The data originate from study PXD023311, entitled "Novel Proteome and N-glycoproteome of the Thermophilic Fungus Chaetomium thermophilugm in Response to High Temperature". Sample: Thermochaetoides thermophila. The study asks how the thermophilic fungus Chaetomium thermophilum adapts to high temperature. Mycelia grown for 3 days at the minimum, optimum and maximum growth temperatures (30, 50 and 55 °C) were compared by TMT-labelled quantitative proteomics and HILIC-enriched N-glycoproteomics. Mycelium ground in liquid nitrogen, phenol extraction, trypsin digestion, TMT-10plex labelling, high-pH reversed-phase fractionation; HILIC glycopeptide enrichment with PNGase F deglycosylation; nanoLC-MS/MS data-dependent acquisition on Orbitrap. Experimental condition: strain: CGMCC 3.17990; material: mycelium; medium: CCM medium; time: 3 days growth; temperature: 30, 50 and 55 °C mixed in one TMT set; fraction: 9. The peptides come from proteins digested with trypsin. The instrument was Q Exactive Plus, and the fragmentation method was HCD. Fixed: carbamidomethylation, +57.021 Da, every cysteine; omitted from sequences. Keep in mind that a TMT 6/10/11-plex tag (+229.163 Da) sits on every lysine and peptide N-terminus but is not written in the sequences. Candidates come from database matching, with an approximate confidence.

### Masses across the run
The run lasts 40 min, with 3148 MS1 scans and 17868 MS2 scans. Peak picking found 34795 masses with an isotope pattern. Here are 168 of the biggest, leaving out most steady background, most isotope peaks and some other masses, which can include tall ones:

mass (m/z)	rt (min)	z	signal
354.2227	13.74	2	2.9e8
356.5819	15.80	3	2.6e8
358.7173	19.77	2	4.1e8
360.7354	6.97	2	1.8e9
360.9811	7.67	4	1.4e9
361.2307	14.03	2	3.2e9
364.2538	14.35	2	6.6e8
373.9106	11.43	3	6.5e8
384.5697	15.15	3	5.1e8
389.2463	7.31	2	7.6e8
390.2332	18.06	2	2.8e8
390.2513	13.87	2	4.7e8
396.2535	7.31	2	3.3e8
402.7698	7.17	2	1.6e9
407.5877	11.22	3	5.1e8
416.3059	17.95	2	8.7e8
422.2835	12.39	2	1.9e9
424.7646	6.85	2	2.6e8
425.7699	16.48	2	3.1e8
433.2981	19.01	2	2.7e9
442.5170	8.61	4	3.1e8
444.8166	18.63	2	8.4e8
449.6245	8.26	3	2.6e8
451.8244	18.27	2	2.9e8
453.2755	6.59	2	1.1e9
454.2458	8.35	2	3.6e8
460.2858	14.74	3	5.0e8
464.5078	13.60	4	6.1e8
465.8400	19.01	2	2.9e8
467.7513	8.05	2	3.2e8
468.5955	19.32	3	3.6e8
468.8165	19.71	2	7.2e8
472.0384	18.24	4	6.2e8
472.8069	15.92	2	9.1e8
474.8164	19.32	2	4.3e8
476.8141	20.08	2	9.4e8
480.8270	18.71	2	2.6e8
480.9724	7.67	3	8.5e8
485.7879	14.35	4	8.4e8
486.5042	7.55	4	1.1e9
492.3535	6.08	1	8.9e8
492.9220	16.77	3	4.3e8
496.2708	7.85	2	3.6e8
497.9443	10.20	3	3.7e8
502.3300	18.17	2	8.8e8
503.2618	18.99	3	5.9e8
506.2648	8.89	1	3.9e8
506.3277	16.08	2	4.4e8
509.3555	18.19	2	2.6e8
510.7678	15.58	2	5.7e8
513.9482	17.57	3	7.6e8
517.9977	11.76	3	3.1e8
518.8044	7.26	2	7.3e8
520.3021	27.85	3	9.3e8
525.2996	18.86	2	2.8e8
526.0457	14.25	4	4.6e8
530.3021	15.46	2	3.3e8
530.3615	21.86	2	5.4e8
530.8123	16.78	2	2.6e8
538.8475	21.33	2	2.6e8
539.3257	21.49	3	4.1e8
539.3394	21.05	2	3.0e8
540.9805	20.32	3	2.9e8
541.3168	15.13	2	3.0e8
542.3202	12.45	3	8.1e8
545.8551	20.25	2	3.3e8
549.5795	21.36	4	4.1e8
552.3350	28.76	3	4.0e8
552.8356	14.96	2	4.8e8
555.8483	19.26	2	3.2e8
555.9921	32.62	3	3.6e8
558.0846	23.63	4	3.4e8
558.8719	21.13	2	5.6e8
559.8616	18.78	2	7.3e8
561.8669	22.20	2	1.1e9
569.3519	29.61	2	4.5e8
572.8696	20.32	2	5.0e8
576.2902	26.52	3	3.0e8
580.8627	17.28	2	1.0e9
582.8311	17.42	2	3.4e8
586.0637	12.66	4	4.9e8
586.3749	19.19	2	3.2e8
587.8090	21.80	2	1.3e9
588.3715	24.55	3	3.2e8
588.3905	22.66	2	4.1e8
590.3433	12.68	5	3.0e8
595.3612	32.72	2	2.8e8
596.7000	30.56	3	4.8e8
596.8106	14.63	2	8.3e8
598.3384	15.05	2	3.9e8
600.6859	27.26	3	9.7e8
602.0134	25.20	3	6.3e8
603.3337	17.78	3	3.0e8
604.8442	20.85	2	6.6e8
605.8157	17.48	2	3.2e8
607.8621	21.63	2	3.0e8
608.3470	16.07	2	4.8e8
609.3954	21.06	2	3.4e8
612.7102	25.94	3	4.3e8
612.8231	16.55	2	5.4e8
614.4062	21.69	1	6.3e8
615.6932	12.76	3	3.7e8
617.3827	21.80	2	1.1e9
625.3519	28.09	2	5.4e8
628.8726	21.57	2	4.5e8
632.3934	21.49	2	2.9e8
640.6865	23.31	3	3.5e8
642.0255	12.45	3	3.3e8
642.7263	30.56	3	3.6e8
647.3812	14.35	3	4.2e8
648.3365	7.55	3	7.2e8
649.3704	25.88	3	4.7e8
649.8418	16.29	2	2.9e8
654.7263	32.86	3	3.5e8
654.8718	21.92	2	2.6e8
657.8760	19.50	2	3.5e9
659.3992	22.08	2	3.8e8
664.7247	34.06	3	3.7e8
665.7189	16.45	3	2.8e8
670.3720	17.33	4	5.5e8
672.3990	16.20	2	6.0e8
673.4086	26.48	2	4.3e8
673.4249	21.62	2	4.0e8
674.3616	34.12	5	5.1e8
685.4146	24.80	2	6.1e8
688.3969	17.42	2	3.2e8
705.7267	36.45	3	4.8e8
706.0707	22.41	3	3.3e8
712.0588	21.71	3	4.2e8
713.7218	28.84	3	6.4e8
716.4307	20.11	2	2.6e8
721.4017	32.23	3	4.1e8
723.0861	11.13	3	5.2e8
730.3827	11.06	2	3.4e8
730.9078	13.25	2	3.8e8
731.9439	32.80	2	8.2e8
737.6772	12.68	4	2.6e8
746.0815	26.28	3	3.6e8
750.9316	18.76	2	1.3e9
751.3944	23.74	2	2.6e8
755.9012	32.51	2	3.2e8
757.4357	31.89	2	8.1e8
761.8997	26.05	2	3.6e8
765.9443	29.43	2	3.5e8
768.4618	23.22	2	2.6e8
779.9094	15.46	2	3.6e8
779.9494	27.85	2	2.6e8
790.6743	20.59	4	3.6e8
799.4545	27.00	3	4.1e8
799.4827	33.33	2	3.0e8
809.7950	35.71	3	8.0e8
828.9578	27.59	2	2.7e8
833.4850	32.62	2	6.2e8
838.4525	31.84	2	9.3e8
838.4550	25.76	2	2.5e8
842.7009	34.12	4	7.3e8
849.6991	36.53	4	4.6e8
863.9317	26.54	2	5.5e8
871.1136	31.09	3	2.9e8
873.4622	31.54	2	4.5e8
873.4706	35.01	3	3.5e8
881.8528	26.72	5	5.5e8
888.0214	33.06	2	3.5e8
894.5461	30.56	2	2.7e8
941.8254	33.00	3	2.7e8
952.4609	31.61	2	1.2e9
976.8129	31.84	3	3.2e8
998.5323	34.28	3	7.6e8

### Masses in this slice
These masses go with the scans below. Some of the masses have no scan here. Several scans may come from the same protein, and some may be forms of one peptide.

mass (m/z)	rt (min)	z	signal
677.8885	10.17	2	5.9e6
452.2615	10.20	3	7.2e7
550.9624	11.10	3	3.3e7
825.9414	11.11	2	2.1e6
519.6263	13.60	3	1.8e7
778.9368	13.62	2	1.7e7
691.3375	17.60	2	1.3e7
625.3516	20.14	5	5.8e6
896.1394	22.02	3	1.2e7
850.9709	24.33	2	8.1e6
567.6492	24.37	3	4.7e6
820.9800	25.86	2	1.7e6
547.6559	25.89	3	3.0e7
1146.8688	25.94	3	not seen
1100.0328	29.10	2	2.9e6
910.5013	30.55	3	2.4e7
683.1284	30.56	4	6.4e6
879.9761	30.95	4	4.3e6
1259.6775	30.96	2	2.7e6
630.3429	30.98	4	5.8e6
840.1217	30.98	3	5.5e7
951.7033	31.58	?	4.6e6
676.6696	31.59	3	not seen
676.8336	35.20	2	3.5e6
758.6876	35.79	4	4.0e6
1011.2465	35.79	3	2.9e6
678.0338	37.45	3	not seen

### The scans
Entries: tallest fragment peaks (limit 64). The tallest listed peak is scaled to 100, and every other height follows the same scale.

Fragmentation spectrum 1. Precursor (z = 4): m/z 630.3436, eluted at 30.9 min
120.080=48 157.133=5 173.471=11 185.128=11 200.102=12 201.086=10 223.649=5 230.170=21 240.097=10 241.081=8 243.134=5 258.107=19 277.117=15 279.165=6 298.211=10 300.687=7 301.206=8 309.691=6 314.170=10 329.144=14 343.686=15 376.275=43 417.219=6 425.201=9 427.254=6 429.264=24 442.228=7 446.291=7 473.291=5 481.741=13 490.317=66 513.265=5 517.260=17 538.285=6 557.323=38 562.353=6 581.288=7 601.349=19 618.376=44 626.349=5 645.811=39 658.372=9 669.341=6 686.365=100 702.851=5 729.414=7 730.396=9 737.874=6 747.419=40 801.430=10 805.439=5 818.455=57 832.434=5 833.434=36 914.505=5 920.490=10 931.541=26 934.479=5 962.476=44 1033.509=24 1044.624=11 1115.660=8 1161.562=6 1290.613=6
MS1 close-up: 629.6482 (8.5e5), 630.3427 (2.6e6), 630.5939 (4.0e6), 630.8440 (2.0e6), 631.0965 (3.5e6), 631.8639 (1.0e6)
Matched peaks: 376.28 y1; 490.32 y2; 618.38 y3; 309.69 y3++; 747.42 y4; 818.46 y5; 931.54 y6; 1044.62 y7; 1115.66 y8; 301.21 b1; 429.26 b2; 557.32 b3; 686.37 b4; 833.43 b5; 962.48 b6; 1033.51 b7; 1161.56 b8; 1290.61 b9; 473.29 y2-NH3; 601.35 y3-NH3; 729.41 y4-H2O; 730.40 y4-NH3; 801.43 y5-NH3; 914.51 y6-NH3; 669.34 b4-NH3; 658.37 a4; 805.44 a5; 934.48 a6; 157.13 internal-LA-CO; 185.13 internal-LA; 200.10 internal-AQ; 201.09 internal-EA; 240.10 internal-QE-H2O; 243.13 internal-EL; 258.11 internal-QE; 277.12 internal-EF; 298.21 internal-LAL; 314.17 internal-ELA; 329.14 internal-EAQ; 427.25 internal-ELAL; 442.23 internal-AQEL; 120.08 immonium F; 230.17 cleaved tag
Putative IDs:
1. AQQEFEAQELALLAEQNK, very strong
From: Presequence protease, mitochondrial (CTHT_0066280, G0SGG8, Chaetomium thermophilum)

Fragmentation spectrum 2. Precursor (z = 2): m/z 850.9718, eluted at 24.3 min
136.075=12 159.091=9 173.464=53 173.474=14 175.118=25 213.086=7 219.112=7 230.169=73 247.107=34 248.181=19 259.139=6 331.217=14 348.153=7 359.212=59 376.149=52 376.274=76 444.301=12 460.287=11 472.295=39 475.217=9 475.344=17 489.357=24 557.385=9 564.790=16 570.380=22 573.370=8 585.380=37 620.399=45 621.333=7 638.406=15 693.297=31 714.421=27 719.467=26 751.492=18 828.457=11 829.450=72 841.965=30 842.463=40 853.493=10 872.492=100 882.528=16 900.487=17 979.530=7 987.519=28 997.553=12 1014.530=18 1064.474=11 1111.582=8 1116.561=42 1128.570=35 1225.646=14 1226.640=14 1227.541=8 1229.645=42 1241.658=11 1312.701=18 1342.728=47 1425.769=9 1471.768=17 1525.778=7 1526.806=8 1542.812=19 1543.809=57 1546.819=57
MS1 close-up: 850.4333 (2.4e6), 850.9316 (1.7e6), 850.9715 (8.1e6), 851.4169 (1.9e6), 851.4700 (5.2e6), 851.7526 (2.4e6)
Matched peaks: 175.12 y1; 460.29 y4; 573.37 y5; 872.49 y8; 987.52 y9; 1116.56 y10; 1229.65 y11; 1342.73 y12; 359.21 b1; 472.30 b2; 585.38 b3; 714.42 b4; 829.45 b5; 900.49 b6; 1014.53 b7; 1128.57 b8; 1241.66 b9; 1312.70 b10; 1425.77 b11; 259.14 y2-NH3; 331.22 a1; 444.30 a2; 557.39 a3; 841.97 parent-H2O++; 842.46 parent-NH3++; 230.17 cleaved tag
Putative IDs:
1. ELIEDANNIAITR, very strong
From: Transcription initiation factor TFIID subunit 4 (CTHT_0006710, G0RYH5, Chaetomium thermophilum)
Likely also present: AGIVPEGWSAQYGNTVPSSCSR, charge 3, m/z 851.42; its peaks: 570.38 b4; 693.30 y6; 853.49 b7; 1064.47 y10; 1227.54 y11

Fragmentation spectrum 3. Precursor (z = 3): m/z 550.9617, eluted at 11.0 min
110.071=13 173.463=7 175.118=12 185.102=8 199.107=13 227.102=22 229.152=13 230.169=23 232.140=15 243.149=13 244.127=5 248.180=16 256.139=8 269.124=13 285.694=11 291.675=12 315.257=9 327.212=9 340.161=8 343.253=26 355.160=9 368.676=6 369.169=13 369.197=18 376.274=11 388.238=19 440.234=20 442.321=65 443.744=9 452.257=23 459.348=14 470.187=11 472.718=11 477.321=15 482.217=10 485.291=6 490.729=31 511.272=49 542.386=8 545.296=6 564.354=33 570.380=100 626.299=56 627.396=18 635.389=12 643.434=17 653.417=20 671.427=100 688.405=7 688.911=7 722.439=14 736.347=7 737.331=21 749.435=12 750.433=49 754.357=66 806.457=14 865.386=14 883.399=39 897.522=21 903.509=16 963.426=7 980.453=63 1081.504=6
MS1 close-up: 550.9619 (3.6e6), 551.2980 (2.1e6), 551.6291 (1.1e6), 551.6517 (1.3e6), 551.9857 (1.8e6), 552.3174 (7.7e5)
Matched peaks: 175.12 y1; 232.14 y2; 369.20 y3; 185.10 y3++; 440.23 y4; 511.27 y5; 256.14 y5++; 626.30 y6; 754.36 y7; 883.40 y8; 980.45 y9; 490.73 y9++; 1081.50 y10; 343.25 b1; 442.32 b2; 570.38 b3; 671.43 b4; 897.52 b6; 736.35 y7-H2O; 737.33 y7-NH3; 368.68 y7-H2O++; 369.17 y7-NH3++; 865.39 y8-H2O; 963.43 y9-NH3; 482.22 y9-NH3++; 653.42 b4-H2O; 315.26 a1; 542.39 a3; 643.43 a4; 199.11 internal-TP; 227.10 internal-PE; 355.16 internal-PEQ; 470.19 internal-PEQD; 110.07 immonium H; 230.17 cleaved tag
Putative IDs:
1. IVQTPEQDAAHGR, very strong
From: Large ribosomal subunit protein uL29m (CTHT_0029680, G0S8F3, Chaetomium thermophilum)
Likely also present: ASPPPAPGNASTK, charge 3, m/z 551.65; its peaks: 376.27 y1; 388.24 b2; 477.32 y2; 485.29 b3; 564.35 y3; 635.39 y4; 749.44 y5; 750.43 b6; 806.46 y6; 903.51 y7

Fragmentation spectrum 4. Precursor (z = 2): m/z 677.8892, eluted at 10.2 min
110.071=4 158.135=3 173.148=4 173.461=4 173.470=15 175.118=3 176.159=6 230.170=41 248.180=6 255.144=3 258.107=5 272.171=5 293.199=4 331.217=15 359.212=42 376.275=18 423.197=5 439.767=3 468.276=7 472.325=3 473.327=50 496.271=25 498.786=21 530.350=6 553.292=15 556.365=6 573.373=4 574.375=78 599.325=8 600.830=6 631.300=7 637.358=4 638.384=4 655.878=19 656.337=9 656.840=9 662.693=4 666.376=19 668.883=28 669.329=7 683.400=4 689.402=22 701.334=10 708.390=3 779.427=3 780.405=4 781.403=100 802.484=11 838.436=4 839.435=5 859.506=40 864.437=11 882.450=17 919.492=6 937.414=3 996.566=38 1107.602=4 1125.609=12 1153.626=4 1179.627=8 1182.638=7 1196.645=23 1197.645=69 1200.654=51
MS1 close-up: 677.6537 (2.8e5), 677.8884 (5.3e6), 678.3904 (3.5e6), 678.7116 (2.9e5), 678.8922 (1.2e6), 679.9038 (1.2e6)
Matched peaks: 376.28 y1; 473.33 y2; 574.38 y3; 689.40 y4; 802.48 y5; 859.51 y6; 996.57 y7; 498.79 y7++; 359.21 b1; 496.27 b2; 553.29 b3; 666.38 b4; 781.40 b5; 882.45 b6; 556.37 y3-H2O; 864.44 b6-H2O; 331.22 a1; 468.28 a2; 638.38 a4; 668.88 parent-H2O++; 423.20 internal-HGLD; 110.07 immonium H; 230.17 cleaved tag
Putative IDs:
1. EHGLDTPK, very strong
From: asparagine synthase (glutamine-hydrolyzing) (CTHT_0063130, G0SEB2, Chaetomium thermophilum)

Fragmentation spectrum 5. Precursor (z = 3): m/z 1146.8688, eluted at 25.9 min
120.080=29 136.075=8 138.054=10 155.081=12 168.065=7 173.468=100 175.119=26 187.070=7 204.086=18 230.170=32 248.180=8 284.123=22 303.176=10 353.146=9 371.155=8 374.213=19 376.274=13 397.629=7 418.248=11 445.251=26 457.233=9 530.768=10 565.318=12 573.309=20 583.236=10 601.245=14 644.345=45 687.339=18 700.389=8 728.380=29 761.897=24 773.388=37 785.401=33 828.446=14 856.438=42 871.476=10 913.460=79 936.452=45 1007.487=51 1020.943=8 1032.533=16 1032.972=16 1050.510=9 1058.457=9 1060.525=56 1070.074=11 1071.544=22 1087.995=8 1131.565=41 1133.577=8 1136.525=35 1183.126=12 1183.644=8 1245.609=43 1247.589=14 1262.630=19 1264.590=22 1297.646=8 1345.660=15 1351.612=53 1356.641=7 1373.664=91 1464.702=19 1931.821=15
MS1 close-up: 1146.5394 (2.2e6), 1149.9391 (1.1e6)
Matched peaks: 175.12 y1; 303.18 y2; 374.21 y3; 445.25 y4; 573.31 y5; 644.35 y6; 773.39 y7; 936.45 y8; 1007.49 y9; 1136.53 y10; 1264.59 y11; 1351.61 y12; 1464.70 y13; 1032.97 y19++; 418.25 b2; 565.32 b3; 728.38 b4; 785.40 b5; 856.44 b6; 913.46 b7; 1060.53 b8; 1131.57 b9; 1245.61 b10; 1373.66 b11; 1088.00 y20-H2O++; 1356.64 b11-NH3; 700.39 a4; 828.45 a6; 1032.53 a8; 155.08 internal-PG; 187.07 internal-GE; 284.12 internal-PGE; 371.16 internal-PGES; 601.25 internal-PGESTE; 120.08 immonium F; 136.08 immonium Y; 230.17 cleaved tag
Putative IDs:
1. TSFYGAGFANQPGESTELSQEAYEAQAAQR isolated at M+1, very strong
From: Transcription initiation factor TFIID subunit 4 (CTHT_0006710, G0RYH5, Chaetomium thermophilum)

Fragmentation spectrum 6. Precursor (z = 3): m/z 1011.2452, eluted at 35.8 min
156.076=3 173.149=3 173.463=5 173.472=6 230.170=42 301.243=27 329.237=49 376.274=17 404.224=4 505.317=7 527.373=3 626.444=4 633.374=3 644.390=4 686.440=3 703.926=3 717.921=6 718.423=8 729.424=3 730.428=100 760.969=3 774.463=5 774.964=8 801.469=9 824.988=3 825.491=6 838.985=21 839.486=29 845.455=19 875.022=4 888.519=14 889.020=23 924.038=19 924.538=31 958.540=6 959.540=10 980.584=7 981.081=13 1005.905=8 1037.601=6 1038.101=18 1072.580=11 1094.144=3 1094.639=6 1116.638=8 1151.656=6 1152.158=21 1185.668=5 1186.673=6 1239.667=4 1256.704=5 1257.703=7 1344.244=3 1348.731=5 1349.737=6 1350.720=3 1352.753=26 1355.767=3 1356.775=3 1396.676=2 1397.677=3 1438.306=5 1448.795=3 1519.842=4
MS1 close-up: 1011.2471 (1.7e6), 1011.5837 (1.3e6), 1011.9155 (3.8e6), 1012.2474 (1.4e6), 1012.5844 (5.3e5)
Matched peaks: 376.27 y1; 505.32 y2; 633.37 y3; 730.43 y4; 845.46 y5; 958.54 y6; 1072.58 y7; 1185.67 y8; 1256.70 y9; 1355.77 y10; 329.24 b1; 686.44 b4; 801.47 b5; 644.39 b7++; 717.92 b8++; 774.46 b9++; 838.99 b10++; 888.52 b11++; 924.04 b12++; 980.58 b13++; 1037.60 b14++; 1094.14 b15++; 1151.66 b16++; 1239.67 y9-NH3; 301.24 a1; 959.54 internal-PFLDKE; 230.17 cleaved tag; 718.42 b8++ isotope; 774.96 b9++ isotope; 839.49 b10++ isotope; 889.02 b11++ isotope; 924.54 b12++ isotope; 981.08 b13++ isotope; 1094.64 b15++ isotope; 1186.67 y8 isotope; 1257.70 y9 isotope; 1356.78 y10 isotope
Putative IDs:
1. VPFLDKEFLEVALNIDPQEK, very strong
From: asparagine synthase (glutamine-hydrolyzing) (CTHT_0063130, G0SEB2, Chaetomium thermophilum)

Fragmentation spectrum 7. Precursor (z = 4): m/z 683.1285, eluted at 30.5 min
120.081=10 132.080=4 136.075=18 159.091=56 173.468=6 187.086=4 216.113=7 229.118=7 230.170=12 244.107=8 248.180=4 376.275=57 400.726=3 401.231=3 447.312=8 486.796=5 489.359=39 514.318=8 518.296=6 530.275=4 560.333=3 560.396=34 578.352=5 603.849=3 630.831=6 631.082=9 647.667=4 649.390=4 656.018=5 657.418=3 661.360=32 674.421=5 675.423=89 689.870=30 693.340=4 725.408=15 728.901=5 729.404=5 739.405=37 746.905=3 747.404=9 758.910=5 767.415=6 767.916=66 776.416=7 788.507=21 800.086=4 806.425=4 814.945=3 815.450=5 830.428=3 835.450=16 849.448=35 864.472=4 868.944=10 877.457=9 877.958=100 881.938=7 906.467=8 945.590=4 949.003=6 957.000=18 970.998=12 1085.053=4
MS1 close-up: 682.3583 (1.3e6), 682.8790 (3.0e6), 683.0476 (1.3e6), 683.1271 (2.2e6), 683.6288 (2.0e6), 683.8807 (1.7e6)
Matched peaks: 376.28 y1; 489.36 y2; 560.40 y3; 675.42 y4; 788.51 y5; 486.80 b4++; 560.33 b5++; 603.85 b6++; 661.36 b7++; 689.87 b8++; 739.41 b9++; 767.92 b10++; 849.45 b11++; 877.96 b12++; 971.00 b13++; 1085.05 b15++; 657.42 y4-H2O; 758.91 b10-H2O++; 216.11 internal-GW-CO; 229.12 internal-ID; 244.11 internal-GW; 120.08 immonium F; 136.08 immonium Y; 159.09 immonium W; 230.17 cleaved tag
Putative IDs:
1. QKEQFSDGVGYGWIDALK isolated at M+1, very strong
From: asparagine synthase (glutamine-hydrolyzing) (CTHT_0063130, G0SEB2, Chaetomium thermophilum)

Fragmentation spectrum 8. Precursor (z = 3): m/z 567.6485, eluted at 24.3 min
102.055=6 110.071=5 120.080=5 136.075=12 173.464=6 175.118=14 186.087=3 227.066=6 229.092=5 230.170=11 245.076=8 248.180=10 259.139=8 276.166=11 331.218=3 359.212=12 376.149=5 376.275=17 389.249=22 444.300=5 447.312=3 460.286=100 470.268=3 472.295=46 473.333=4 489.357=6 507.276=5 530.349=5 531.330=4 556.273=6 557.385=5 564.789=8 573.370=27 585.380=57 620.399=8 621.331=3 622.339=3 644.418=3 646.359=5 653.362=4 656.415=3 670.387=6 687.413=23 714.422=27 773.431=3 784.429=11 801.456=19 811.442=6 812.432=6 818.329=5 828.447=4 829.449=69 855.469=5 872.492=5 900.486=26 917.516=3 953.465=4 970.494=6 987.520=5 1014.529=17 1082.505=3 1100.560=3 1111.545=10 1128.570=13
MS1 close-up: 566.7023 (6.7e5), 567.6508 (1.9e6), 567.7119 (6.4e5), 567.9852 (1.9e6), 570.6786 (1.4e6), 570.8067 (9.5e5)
Same neutral mass as scan 2, in a different charge state and at about the same time. Shared peaks include scan 2's b6, b7, b8, y1, y4, y5, y8 and y9.
Matched peaks: 175.12 y1; 276.17 y2; 389.25 y3; 460.29 y4; 573.37 y5; 687.41 y6; 801.46 y7; 872.49 y8; 987.52 y9; 359.21 b1; 472.30 b2; 585.38 b3; 714.42 b4; 829.45 b5; 900.49 b6; 1014.53 b7; 1128.57 b8; 259.14 y2-NH3; 670.39 y6-NH3; 784.43 y7-NH3; 855.47 y8-NH3; 970.49 y9-NH3; 811.44 b5-H2O; 1111.55 b8-NH3; 331.22 a1; 444.30 a2; 557.39 a3; 186.09 internal-AN; 227.07 internal-ED-H2O; 229.09 internal-NN; 245.08 internal-ED; 102.06 immonium E; 230.17 cleaved tag
Putative IDs:
1. ELIEDANNIAITR, very strong
From: Transcription initiation factor TFIID subunit 4 (CTHT_0006710, G0RYH5, Chaetomium thermophilum)

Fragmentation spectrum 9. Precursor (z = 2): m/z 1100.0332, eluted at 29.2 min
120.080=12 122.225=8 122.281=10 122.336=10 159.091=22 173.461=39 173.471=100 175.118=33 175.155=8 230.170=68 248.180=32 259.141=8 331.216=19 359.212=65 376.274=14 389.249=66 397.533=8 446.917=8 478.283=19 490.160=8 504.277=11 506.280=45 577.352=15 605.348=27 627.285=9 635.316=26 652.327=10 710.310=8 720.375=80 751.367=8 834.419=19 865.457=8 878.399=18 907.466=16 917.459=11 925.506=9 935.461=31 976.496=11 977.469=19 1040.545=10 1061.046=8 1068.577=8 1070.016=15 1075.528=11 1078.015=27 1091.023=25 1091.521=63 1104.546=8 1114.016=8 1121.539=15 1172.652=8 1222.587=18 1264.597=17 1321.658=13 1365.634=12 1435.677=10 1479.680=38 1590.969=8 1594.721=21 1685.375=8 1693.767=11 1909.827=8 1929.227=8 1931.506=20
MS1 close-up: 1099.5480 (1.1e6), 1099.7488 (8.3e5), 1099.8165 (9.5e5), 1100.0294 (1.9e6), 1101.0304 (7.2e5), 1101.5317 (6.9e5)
Matched peaks: 175.12 y1; 389.25 y3; 504.28 y4; 635.32 y5; 878.40 y7; 977.47 y8; 1264.60 y10; 1365.63 y11; 1479.68 y12; 1594.72 y13; 1693.77 y14; 359.21 b1; 506.28 b2; 605.35 b3; 720.38 b4; 834.42 b5; 935.46 b6; 1121.54 b7; 1222.59 b8; 1321.66 b9; 259.14 y2-NH3; 917.46 b6-H2O; 331.22 a1; 478.28 a2; 577.35 a3; 907.47 a6; 1091.02 parent-H2O++; 1091.52 parent-NH3++; 490.16 internal-NEMD; 120.08 immonium F; 159.09 immonium W; 230.17 cleaved tag
Putative IDs:
1. EFVDNTWTVNEMDITR, very strong
From: Presequence protease, mitochondrial (CTHT_0066280, G0SGG8, Chaetomium thermophilum)

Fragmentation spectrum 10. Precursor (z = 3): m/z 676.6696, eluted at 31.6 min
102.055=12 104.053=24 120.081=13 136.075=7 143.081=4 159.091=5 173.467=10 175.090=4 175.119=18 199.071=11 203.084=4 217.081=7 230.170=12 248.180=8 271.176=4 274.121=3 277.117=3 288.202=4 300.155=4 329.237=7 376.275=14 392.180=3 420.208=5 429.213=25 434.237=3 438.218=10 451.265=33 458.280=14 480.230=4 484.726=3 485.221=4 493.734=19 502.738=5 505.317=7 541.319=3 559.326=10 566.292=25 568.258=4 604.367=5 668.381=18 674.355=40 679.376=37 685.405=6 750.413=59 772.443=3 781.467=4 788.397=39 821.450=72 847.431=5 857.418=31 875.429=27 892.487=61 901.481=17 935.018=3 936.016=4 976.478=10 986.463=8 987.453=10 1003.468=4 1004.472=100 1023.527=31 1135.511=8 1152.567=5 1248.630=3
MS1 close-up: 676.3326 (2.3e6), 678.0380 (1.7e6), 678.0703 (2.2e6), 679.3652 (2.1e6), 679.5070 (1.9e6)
Matched peaks: no ion series assigned
Putative IDs: no peptide assigned
Some peaks fit a peptide that may have been co-isolated: VETDNSEMAAALDYLR, charge 3, m/z 676.33; its peaks: 175.12 y1; 288.20 y2; 451.27 y3; 458.28 b2; 559.33 b3; 566.29 y4; 674.36 b4; 679.38 y5; 750.41 y6; 788.40 b5; 821.45 y7; 875.43 b6; 892.49 y8; 1004.47 b7; 1023.53 y9; 1135.51 b8; 1152.57 y10

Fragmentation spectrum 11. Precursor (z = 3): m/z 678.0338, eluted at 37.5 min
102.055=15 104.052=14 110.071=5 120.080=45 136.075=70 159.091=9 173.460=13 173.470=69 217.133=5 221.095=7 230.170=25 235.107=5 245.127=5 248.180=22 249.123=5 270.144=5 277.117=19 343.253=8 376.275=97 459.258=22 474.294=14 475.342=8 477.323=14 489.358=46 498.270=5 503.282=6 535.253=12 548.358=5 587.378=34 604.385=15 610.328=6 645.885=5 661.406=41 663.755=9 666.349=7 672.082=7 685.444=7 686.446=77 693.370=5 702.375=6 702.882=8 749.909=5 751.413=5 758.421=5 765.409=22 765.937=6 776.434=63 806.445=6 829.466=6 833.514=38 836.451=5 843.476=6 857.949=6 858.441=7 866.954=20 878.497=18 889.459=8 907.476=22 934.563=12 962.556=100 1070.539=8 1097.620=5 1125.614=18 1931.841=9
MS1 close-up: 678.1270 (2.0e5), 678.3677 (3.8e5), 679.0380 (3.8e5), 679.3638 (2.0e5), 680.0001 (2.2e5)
Matched peaks: 376.28 y1; 489.36 y2; 604.39 y3; 661.41 y4; 776.43 y5; 907.48 y6; 1070.54 y7; 343.25 b1; 474.29 b2; 587.38 b3; 686.45 b4; 833.51 b5; 962.56 b6; 1125.61 b7; 758.42 y5-H2O; 889.46 y6-H2O; 934.56 a6; 1097.62 a7; 249.12 internal-FE-CO; 277.12 internal-FE; 102.06 immonium E; 104.05 immonium M; 120.08 immonium F; 136.08 immonium Y; 230.17 cleaved tag
Putative IDs:
1. LMLVFEYMDGDLK, very strong
From: Negative regulator of the PHO system (CTHT_0026030, G0S6A2, Chaetomium thermophilum)

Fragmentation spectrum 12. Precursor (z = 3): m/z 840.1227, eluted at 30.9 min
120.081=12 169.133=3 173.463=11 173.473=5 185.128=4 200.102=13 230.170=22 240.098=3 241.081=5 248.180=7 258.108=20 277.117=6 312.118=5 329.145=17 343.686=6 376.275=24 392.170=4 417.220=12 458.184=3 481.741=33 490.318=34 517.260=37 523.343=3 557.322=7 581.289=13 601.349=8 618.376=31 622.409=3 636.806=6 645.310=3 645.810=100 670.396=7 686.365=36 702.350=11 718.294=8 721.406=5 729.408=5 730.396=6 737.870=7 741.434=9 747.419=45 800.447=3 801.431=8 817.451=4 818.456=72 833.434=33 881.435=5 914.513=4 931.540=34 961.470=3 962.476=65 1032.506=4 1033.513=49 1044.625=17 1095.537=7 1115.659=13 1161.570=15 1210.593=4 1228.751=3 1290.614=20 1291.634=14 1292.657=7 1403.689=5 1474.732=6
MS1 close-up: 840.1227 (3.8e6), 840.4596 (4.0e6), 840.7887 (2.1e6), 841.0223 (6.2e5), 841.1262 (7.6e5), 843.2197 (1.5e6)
Same neutral mass as scan 1, at another charge and at about the same time. The peaks in common include scan 1's y1, y2, y3, y4, y5, y6, y7 and y8.
Matched peaks: 376.28 y1; 490.32 y2; 618.38 y3; 747.42 y4; 818.46 y5; 931.54 y6; 1044.63 y7; 1115.66 y8; 1228.75 y9; 557.32 b3; 686.37 b4; 833.43 b5; 962.48 b6; 1033.51 b7; 1161.57 b8; 1290.61 b9; 1403.69 b10; 1474.73 b11; 601.35 y3-NH3; 729.41 y4-H2O; 730.40 y4-NH3; 800.45 y5-H2O; 801.43 y5-NH3; 914.51 y6-NH3; 670.40 y10-H2O++; 185.13 internal-LA; 200.10 internal-AQ; 240.10 internal-QE-H2O; 258.11 internal-QE; 277.12 internal-EF; 329.15 internal-EAQ; 458.18 internal-EAQE; 120.08 immonium F; 230.17 cleaved tag
Putative IDs:
1. AQQEFEAQELALLAEQNK, very strong
From: Presequence protease, mitochondrial (CTHT_0066280, G0SGG8, Chaetomium thermophilum)

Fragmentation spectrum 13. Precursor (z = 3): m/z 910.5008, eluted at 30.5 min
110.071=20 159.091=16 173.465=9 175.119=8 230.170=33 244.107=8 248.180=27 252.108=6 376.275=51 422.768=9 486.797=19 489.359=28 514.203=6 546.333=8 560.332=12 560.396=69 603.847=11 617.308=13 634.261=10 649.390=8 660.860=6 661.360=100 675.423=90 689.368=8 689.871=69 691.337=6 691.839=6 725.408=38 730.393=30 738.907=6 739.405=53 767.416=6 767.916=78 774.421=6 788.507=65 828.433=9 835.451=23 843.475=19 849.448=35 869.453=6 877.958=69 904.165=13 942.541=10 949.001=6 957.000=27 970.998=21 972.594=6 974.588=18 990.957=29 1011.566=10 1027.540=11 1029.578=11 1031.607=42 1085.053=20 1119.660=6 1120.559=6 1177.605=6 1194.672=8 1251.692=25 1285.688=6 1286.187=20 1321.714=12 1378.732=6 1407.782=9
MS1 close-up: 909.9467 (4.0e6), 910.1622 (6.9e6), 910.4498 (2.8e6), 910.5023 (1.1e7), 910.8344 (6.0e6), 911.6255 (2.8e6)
Matched peaks: 376.28 y1; 489.36 y2; 560.40 y3; 675.42 y4; 788.51 y5; 974.59 y6; 1031.61 y7; 1194.67 y8; 1251.69 y9; 1407.78 y11; 422.77 b3++; 972.59 b4; 486.80 b4++; 1119.66 b5; 560.33 b5++; 603.85 b6++; 1321.71 b7; 661.36 b7++; 1378.73 b8; 689.87 b8++; 739.41 b9++; 767.92 b10++; 849.45 b11++; 877.96 b12++; 971.00 b13++; 1027.54 b14++; 1085.05 b15++; 869.45 b12-NH3++; 904.17 parent-H2O+++; 244.11 internal-GW; 159.09 immonium W; 230.17 cleaved tag
Putative IDs:
1. QKEQFSDGVGYGWIDALK isolated at M+1, very strong
From: asparagine synthase (glutamine-hydrolyzing) (CTHT_0063130, G0SEB2, Chaetomium thermophilum)

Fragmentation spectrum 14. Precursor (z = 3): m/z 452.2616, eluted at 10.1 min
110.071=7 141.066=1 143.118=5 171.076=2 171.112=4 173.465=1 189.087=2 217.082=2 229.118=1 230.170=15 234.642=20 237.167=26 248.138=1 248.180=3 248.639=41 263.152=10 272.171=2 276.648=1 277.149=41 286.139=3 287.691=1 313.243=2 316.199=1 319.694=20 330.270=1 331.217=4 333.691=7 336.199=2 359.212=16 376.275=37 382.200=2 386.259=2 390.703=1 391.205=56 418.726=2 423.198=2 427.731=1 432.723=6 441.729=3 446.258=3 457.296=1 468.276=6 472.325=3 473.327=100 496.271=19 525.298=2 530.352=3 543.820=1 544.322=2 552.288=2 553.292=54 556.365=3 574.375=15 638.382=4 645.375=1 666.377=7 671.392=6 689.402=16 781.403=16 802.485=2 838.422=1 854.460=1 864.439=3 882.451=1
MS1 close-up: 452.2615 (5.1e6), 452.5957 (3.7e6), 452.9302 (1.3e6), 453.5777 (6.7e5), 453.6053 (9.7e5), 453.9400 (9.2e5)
The same neutral mass as scan 4, at another charge and at about the same time. Shared peaks include scan 4's b4, b5, b6, y1, y2, y3, y4 and y5.
Matched peaks: 376.28 y1; 473.33 y2; 237.17 y2++; 574.38 y3; 287.69 y3++; 689.40 y4; 802.49 y5; 359.21 b1; 496.27 b2; 248.64 b2++; 553.29 b3; 277.15 b3++; 666.38 b4; 333.69 b4++; 781.40 b5; 391.21 b5++; 882.45 b6; 441.73 b6++; 556.37 y3-H2O; 671.39 y4-H2O; 336.20 y4-H2O++; 382.20 b5-H2O++; 864.44 b6-H2O; 432.72 b6-H2O++; 331.22 a1; 468.28 a2; 525.30 a3; 638.38 a4; 854.46 a6; 446.26 parent-H2O+++; 143.12 internal-GL-CO; 171.11 internal-GL; 189.09 internal-DT-CO; 217.08 internal-DT; 229.12 internal-LD; 286.14 internal-GLD; 423.20 internal-HGLD; 110.07 immonium H; 230.17 cleaved tag
Putative IDs:
1. EHGLDTPK, very strong
From: asparagine synthase (glutamine-hydrolyzing) (CTHT_0063130, G0SEB2, Chaetomium thermophilum)

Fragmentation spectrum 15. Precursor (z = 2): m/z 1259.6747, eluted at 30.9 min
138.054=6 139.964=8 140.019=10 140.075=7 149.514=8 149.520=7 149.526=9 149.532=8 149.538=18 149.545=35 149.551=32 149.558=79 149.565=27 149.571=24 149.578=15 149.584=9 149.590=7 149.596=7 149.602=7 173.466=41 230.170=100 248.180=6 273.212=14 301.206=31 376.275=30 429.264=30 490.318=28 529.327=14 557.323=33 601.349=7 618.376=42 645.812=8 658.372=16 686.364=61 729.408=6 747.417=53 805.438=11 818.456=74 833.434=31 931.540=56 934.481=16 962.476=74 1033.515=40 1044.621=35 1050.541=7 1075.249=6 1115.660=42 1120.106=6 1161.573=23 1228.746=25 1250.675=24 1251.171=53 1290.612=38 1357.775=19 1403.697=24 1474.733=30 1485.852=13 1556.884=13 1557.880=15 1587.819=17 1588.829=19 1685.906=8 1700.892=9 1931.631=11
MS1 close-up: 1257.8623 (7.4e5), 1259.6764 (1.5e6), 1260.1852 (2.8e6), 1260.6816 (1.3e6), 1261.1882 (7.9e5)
Same neutral mass as scan 1, at another charge and at about the same time. Shared peaks include that scan's y1, y2, y3, y4, y5, y6, y7 and y8.
Matched peaks: 376.28 y1; 490.32 y2; 618.38 y3; 747.42 y4; 818.46 y5; 931.54 y6; 1044.62 y7; 1115.66 y8; 1228.75 y9; 1357.78 y10; 1485.85 y11; 1556.88 y12; 301.21 b1; 429.26 b2; 557.32 b3; 686.36 b4; 833.43 b5; 962.48 b6; 1033.52 b7; 1161.57 b8; 1290.61 b9; 1403.70 b10; 1474.73 b11; 1587.82 b12; 1700.89 b13; 601.35 y3-NH3; 729.41 y4-H2O; 273.21 a1; 529.33 a3; 658.37 a4; 805.44 a5; 934.48 a6; 1250.68 parent-H2O++; 1251.17 parent-NH3++; 230.17 cleaved tag; 1557.88 y12 isotope; 1588.83 b12 isotope
Putative IDs:
1. AQQEFEAQELALLAEQNK, very strong
From: Presequence protease, mitochondrial (CTHT_0066280, G0SGG8, Chaetomium thermophilum)

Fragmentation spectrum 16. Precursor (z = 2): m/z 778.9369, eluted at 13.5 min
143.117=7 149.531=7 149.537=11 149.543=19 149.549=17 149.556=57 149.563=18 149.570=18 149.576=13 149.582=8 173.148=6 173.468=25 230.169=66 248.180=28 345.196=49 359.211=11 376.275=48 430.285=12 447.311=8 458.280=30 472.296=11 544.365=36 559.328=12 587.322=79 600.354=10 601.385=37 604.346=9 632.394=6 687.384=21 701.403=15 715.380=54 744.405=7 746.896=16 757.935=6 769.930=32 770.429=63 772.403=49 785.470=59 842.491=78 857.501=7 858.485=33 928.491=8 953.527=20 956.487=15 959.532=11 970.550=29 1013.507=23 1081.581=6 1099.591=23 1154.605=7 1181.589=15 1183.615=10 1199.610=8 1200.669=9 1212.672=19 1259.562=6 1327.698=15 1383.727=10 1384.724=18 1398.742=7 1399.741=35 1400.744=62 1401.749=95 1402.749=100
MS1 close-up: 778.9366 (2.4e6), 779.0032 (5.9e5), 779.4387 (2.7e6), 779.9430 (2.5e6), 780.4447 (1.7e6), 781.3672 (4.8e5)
Matched peaks: 376.28 y1; 447.31 y2; 544.37 y3; 601.39 y4; 785.47 y6; 842.49 y7; 970.55 y8; 1099.59 y9; 1212.67 y10; 345.20 b1; 458.28 b2; 587.32 b3; 715.38 b4; 772.40 b5; 956.49 b7; 1013.51 b8; 1181.59 b10; 953.53 y8-NH3; 1081.58 y9-H2O; 430.29 a2; 559.33 a3; 687.38 a4; 744.41 a5; 928.49 a7; 769.93 parent-H2O++; 770.43 parent-NH3++; 230.17 cleaved tag
Putative IDs:
1. DLEQGPSGPAK, very strong
From: FK506-binding protein 4 (FPR4, G0SC91, Chaetomium thermophilum)

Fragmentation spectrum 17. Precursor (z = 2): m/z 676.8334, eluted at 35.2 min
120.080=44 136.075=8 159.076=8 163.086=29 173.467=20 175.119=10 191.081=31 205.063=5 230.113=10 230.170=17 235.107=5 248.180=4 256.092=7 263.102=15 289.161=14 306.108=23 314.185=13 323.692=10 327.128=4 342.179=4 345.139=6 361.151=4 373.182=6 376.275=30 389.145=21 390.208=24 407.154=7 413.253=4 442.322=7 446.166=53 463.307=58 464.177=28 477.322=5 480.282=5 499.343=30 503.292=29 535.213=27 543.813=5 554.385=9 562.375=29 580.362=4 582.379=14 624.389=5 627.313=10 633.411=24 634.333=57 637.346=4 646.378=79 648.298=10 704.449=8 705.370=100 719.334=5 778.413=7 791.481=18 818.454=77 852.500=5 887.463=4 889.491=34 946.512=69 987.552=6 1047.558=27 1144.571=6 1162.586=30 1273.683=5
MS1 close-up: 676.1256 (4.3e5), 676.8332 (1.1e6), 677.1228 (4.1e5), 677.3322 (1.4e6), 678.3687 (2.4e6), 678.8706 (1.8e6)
Matched peaks: no ion series assigned
Putative IDs: none found

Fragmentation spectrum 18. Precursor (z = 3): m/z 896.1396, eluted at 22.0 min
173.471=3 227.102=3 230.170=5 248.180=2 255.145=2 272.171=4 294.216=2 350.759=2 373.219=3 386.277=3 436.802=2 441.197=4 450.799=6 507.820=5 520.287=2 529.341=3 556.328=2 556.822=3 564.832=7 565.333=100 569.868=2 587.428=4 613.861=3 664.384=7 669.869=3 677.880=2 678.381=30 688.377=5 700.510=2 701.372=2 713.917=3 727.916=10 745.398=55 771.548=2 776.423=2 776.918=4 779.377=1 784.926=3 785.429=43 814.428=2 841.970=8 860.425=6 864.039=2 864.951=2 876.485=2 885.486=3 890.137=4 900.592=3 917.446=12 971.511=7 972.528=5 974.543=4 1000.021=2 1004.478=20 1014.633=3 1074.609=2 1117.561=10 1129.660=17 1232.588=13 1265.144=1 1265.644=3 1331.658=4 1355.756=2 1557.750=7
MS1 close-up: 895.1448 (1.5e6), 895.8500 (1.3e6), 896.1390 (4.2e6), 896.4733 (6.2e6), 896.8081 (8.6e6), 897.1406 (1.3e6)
Matched peaks: 272.17 y2; 373.22 y3; 520.29 y4; 688.38 y6; 745.40 y7; 860.43 y8; 917.45 y9; 1004.48 y10; 1117.56 y11; 1232.59 y12; 1331.66 y13; 1557.75 y15; 779.38 y15++; 587.43 b1; 294.22 b1++; 700.51 b2; 350.76 b2++; 771.55 b3; 386.28 b3++; 900.59 b4; 450.80 b4++; 1014.63 b5; 507.82 b5++; 1129.66 b6; 565.33 b6++; 613.86 b7++; 1355.76 b8; 678.38 b8++; 727.92 b9++; 785.43 b10++; 841.97 b11++; 885.49 b12++; 971.51 b14++; 1000.02 b15++; 255.15 y2-NH3; 556.33 b6-H2O++; 556.82 b6-NH3++; 669.87 b8-NH3++; 776.42 b10-H2O++; 776.92 b10-NH3++; 876.49 b12-H2O++; 890.14 parent-H2O+++; 227.10 internal-PE; 441.20 internal-DPEV; 230.17 cleaved tag
Putative IDs:
1. KLAENDPEVDLSGN(deam)GPAFTPR, very strong
From: Large ribosomal subunit protein uL29m (CTHT_0029680, G0S8F3, Chaetomium thermophilum)

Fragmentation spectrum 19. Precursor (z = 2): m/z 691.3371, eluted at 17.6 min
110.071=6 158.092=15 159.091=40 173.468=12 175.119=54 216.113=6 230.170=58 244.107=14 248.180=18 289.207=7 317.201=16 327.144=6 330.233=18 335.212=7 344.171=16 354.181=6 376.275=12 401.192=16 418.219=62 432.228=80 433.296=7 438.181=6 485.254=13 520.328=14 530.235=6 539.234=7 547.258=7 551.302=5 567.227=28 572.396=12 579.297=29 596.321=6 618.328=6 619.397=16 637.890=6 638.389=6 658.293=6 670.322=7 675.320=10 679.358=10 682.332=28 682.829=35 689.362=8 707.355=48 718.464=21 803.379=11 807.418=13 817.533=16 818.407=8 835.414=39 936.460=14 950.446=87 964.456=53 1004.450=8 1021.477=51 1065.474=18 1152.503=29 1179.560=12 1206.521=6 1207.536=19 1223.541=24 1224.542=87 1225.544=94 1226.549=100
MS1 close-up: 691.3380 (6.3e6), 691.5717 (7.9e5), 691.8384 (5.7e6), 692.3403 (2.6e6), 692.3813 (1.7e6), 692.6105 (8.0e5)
Matched peaks: 175.12 y1; 418.22 y3; 547.26 y4; 675.32 y5; 803.38 y6; 950.45 y7; 1065.47 y8; 317.20 b1; 432.23 b2; 579.30 b3; 707.36 b4; 835.41 b5; 964.46 b6; 1021.48 b7; 158.09 y1-NH3; 344.17 y2-NH3; 401.19 y3-NH3; 530.24 y4-NH3; 658.29 y5-NH3; 1004.45 b7-NH3; 289.21 a1; 551.30 a3; 679.36 a4; 807.42 a5; 936.46 a6; 682.33 parent-H2O++; 682.83 parent-NH3++; 216.11 internal-GW-CO; 244.11 internal-GW; 159.09 immonium W; 230.17 cleaved tag
Putative IDs:
1. SDFQQEGWR, very strong
From: Presequence protease, mitochondrial (CTHT_0066280, G0SGG8, Chaetomium thermophilum)

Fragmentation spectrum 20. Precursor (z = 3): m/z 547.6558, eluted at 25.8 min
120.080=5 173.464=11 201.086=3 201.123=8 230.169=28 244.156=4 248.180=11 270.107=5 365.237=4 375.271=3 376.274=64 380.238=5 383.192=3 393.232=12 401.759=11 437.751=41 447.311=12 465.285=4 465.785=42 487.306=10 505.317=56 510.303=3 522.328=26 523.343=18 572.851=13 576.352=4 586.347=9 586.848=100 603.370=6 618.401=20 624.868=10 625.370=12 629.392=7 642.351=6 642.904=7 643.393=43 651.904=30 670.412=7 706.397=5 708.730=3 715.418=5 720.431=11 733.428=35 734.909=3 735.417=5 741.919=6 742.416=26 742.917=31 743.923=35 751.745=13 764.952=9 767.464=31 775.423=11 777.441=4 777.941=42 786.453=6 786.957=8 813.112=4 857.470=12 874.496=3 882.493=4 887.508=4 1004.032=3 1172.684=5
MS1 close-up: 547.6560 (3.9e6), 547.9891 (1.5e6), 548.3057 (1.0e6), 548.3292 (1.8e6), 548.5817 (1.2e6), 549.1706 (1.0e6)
Matched peaks: 376.27 y1; 523.34 y2; 670.41 y3; 767.46 y4; 882.49 y5; 624.87 y8++; 393.23 b1; 603.37 b3; 380.24 b4++; 874.50 b5; 437.75 b5++; 857.47 b5-NH3; 365.24 a1; 120.08 immonium F; 230.17 cleaved tag; 625.37 y8++ isotope
Putative IDs:
1. YPIRDPFFK, very strong
From: Presequence protease, mitochondrial (CTHT_0066280, G0SGG8, Chaetomium thermophilum)

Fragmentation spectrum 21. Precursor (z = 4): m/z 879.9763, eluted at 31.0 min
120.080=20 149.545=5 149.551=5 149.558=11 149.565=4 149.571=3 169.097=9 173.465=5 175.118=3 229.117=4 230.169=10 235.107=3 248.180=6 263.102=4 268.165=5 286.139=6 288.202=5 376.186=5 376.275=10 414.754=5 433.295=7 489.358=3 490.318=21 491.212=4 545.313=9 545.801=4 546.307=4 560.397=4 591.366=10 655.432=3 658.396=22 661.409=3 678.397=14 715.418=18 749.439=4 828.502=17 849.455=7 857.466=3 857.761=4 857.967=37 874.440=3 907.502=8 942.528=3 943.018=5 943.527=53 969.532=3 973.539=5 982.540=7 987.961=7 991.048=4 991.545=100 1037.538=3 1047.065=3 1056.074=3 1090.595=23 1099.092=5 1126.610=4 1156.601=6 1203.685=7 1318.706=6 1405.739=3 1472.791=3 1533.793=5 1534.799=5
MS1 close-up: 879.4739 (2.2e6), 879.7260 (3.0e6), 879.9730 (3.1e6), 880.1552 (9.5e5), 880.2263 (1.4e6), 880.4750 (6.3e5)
Matched peaks: 376.28 y1; 433.30 y2; 490.32 y3; 591.37 y4; 678.40 y5; 749.44 y6; 907.50 y8; 857.97 y16++; 943.02 y18++; 991.55 y19++; 1099.09 y21++; 1156.60 y22++; 545.31 b3; 658.40 b4; 715.42 b5; 828.50 b6; 943.53 b7; 1090.60 b8; 1203.69 b9; 1318.71 b10; 1405.74 b11; 1533.79 b12; 849.46 y16-NH3++; 982.54 y19-H2O++; 1047.07 y20-NH3++; 169.10 internal-PA; 229.12 internal-LD; 235.11 internal-DF-CO; 263.10 internal-DF; 268.17 internal-PAV; 286.14 internal-GLD; 376.19 internal-LDF; 491.21 internal-DFLD; 120.08 immonium F; 230.17 cleaved tag; 1534.80 b12 isotope
Putative IDs:
1. DSLLGLDFLDSQPAVPPRPASTTGTASTGGK isolated at M+2, very strong
From: ARF GTPase activator-like protein (CTHT_0044160, G0S912, Chaetomium thermophilum)

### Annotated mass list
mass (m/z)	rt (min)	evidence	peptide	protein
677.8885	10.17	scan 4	EHGLDTPK	asparagine synthase (glutamine-hydrolyzing) (G0SEB2)
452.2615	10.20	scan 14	EHGLDTPK	asparagine synthase (glutamine-hydrolyzing) (G0SEB2)
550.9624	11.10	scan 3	IVQTPEQDAAHGR	Large ribosomal subunit protein uL29m (G0S8F3)
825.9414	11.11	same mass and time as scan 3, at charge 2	IVQTPEQDAAHGR	Large ribosomal subunit protein uL29m (G0S8F3)
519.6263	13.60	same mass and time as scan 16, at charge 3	DLEQGPSGPAK	FPR4
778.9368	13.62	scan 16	DLEQGPSGPAK	FPR4
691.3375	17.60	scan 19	SDFQQEGWR	Presequence protease, mitochondrial (G0SGG8)
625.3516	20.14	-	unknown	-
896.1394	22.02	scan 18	KLAENDPEVDLSGN(deam)GPAFTPR	Large ribosomal subunit protein uL29m (G0S8F3)
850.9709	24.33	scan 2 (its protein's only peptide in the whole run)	ELIEDANNIAITR	Transcription initiation factor TFIID subunit 4 (G0RYH5) (rests on one peptide)
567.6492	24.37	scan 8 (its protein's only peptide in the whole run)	ELIEDANNIAITR	Transcription initiation factor TFIID subunit 4 (G0RYH5) (rests on one peptide)
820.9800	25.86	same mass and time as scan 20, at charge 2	YPIRDPFFK	Presequence protease, mitochondrial (G0SGG8)
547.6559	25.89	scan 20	YPIRDPFFK	Presequence protease, mitochondrial (G0SGG8)
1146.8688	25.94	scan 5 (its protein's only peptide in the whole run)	TSFYGAGFANQPGESTELSQEAYEAQAAQR isolated at M+1	Transcription initiation factor TFIID subunit 4 (G0RYH5) (rests on one peptide)
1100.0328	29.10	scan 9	EFVDNTWTVNEMDITR	Presequence protease, mitochondrial (G0SGG8)
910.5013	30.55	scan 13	QKEQFSDGVGYGWIDALK isolated at M+1	asparagine synthase (glutamine-hydrolyzing) (G0SEB2)
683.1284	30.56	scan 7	QKEQFSDGVGYGWIDALK isolated at M+1	asparagine synthase (glutamine-hydrolyzing) (G0SEB2)
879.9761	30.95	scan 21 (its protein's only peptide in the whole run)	DSLLGLDFLDSQPAVPPRPASTTGTASTGGK isolated at M+2	ARF GTPase activator-like protein (G0S912) (rests on one peptide)
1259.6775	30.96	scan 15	AQQEFEAQELALLAEQNK	Presequence protease, mitochondrial (G0SGG8)
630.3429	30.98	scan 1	AQQEFEAQELALLAEQNK	Presequence protease, mitochondrial (G0SGG8)
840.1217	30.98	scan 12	AQQEFEAQELALLAEQNK	Presequence protease, mitochondrial (G0SGG8)
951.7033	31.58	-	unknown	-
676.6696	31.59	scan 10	unknown	-
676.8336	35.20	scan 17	unknown	-
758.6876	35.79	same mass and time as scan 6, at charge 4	VPFLDKEFLEVALNIDPQEK	asparagine synthase (glutamine-hydrolyzing) (G0SEB2)
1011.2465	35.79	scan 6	VPFLDKEFLEVALNIDPQEK	asparagine synthase (glutamine-hydrolyzing) (G0SEB2)
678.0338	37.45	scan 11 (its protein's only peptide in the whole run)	LMLVFEYMDGDLK	Negative regulator of the PHO system (G0S6A2) (rests on one peptide)

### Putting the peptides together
- Scans 1, 9, 12, 15, 19 and 20: 4 peptides of Presequence protease, mitochondrial (CTHT_0066280, G0SGG8, Chaetomium thermophilum). These scans cover residues 97-105, 155-163, 522-539 and 993-1008 of its 1011 residues.
- Scans 2, 5 and 8: 2 peptides of Transcription initiation factor TFIID subunit 4 (CTHT_0006710, G0RYH5, Chaetomium thermophilum). These scans cover residues 323-352 and 462-474 of its 738 residues.
- Scans 3 and 18: 2 peptides of Large ribosomal subunit protein uL29m (CTHT_0029680, G0S8F3, Chaetomium thermophilum). These scans cover residues 123-135 and 213-233 of its 281 residues.
- Scans 4, 6, 7, 13 and 14: 3 peptides of asparagine synthase (glutamine-hydrolyzing) (CTHT_0063130, G0SEB2, Chaetomium thermophilum). These scans cover residues 99-106, 417-436 and 472-489 of its 565 residues.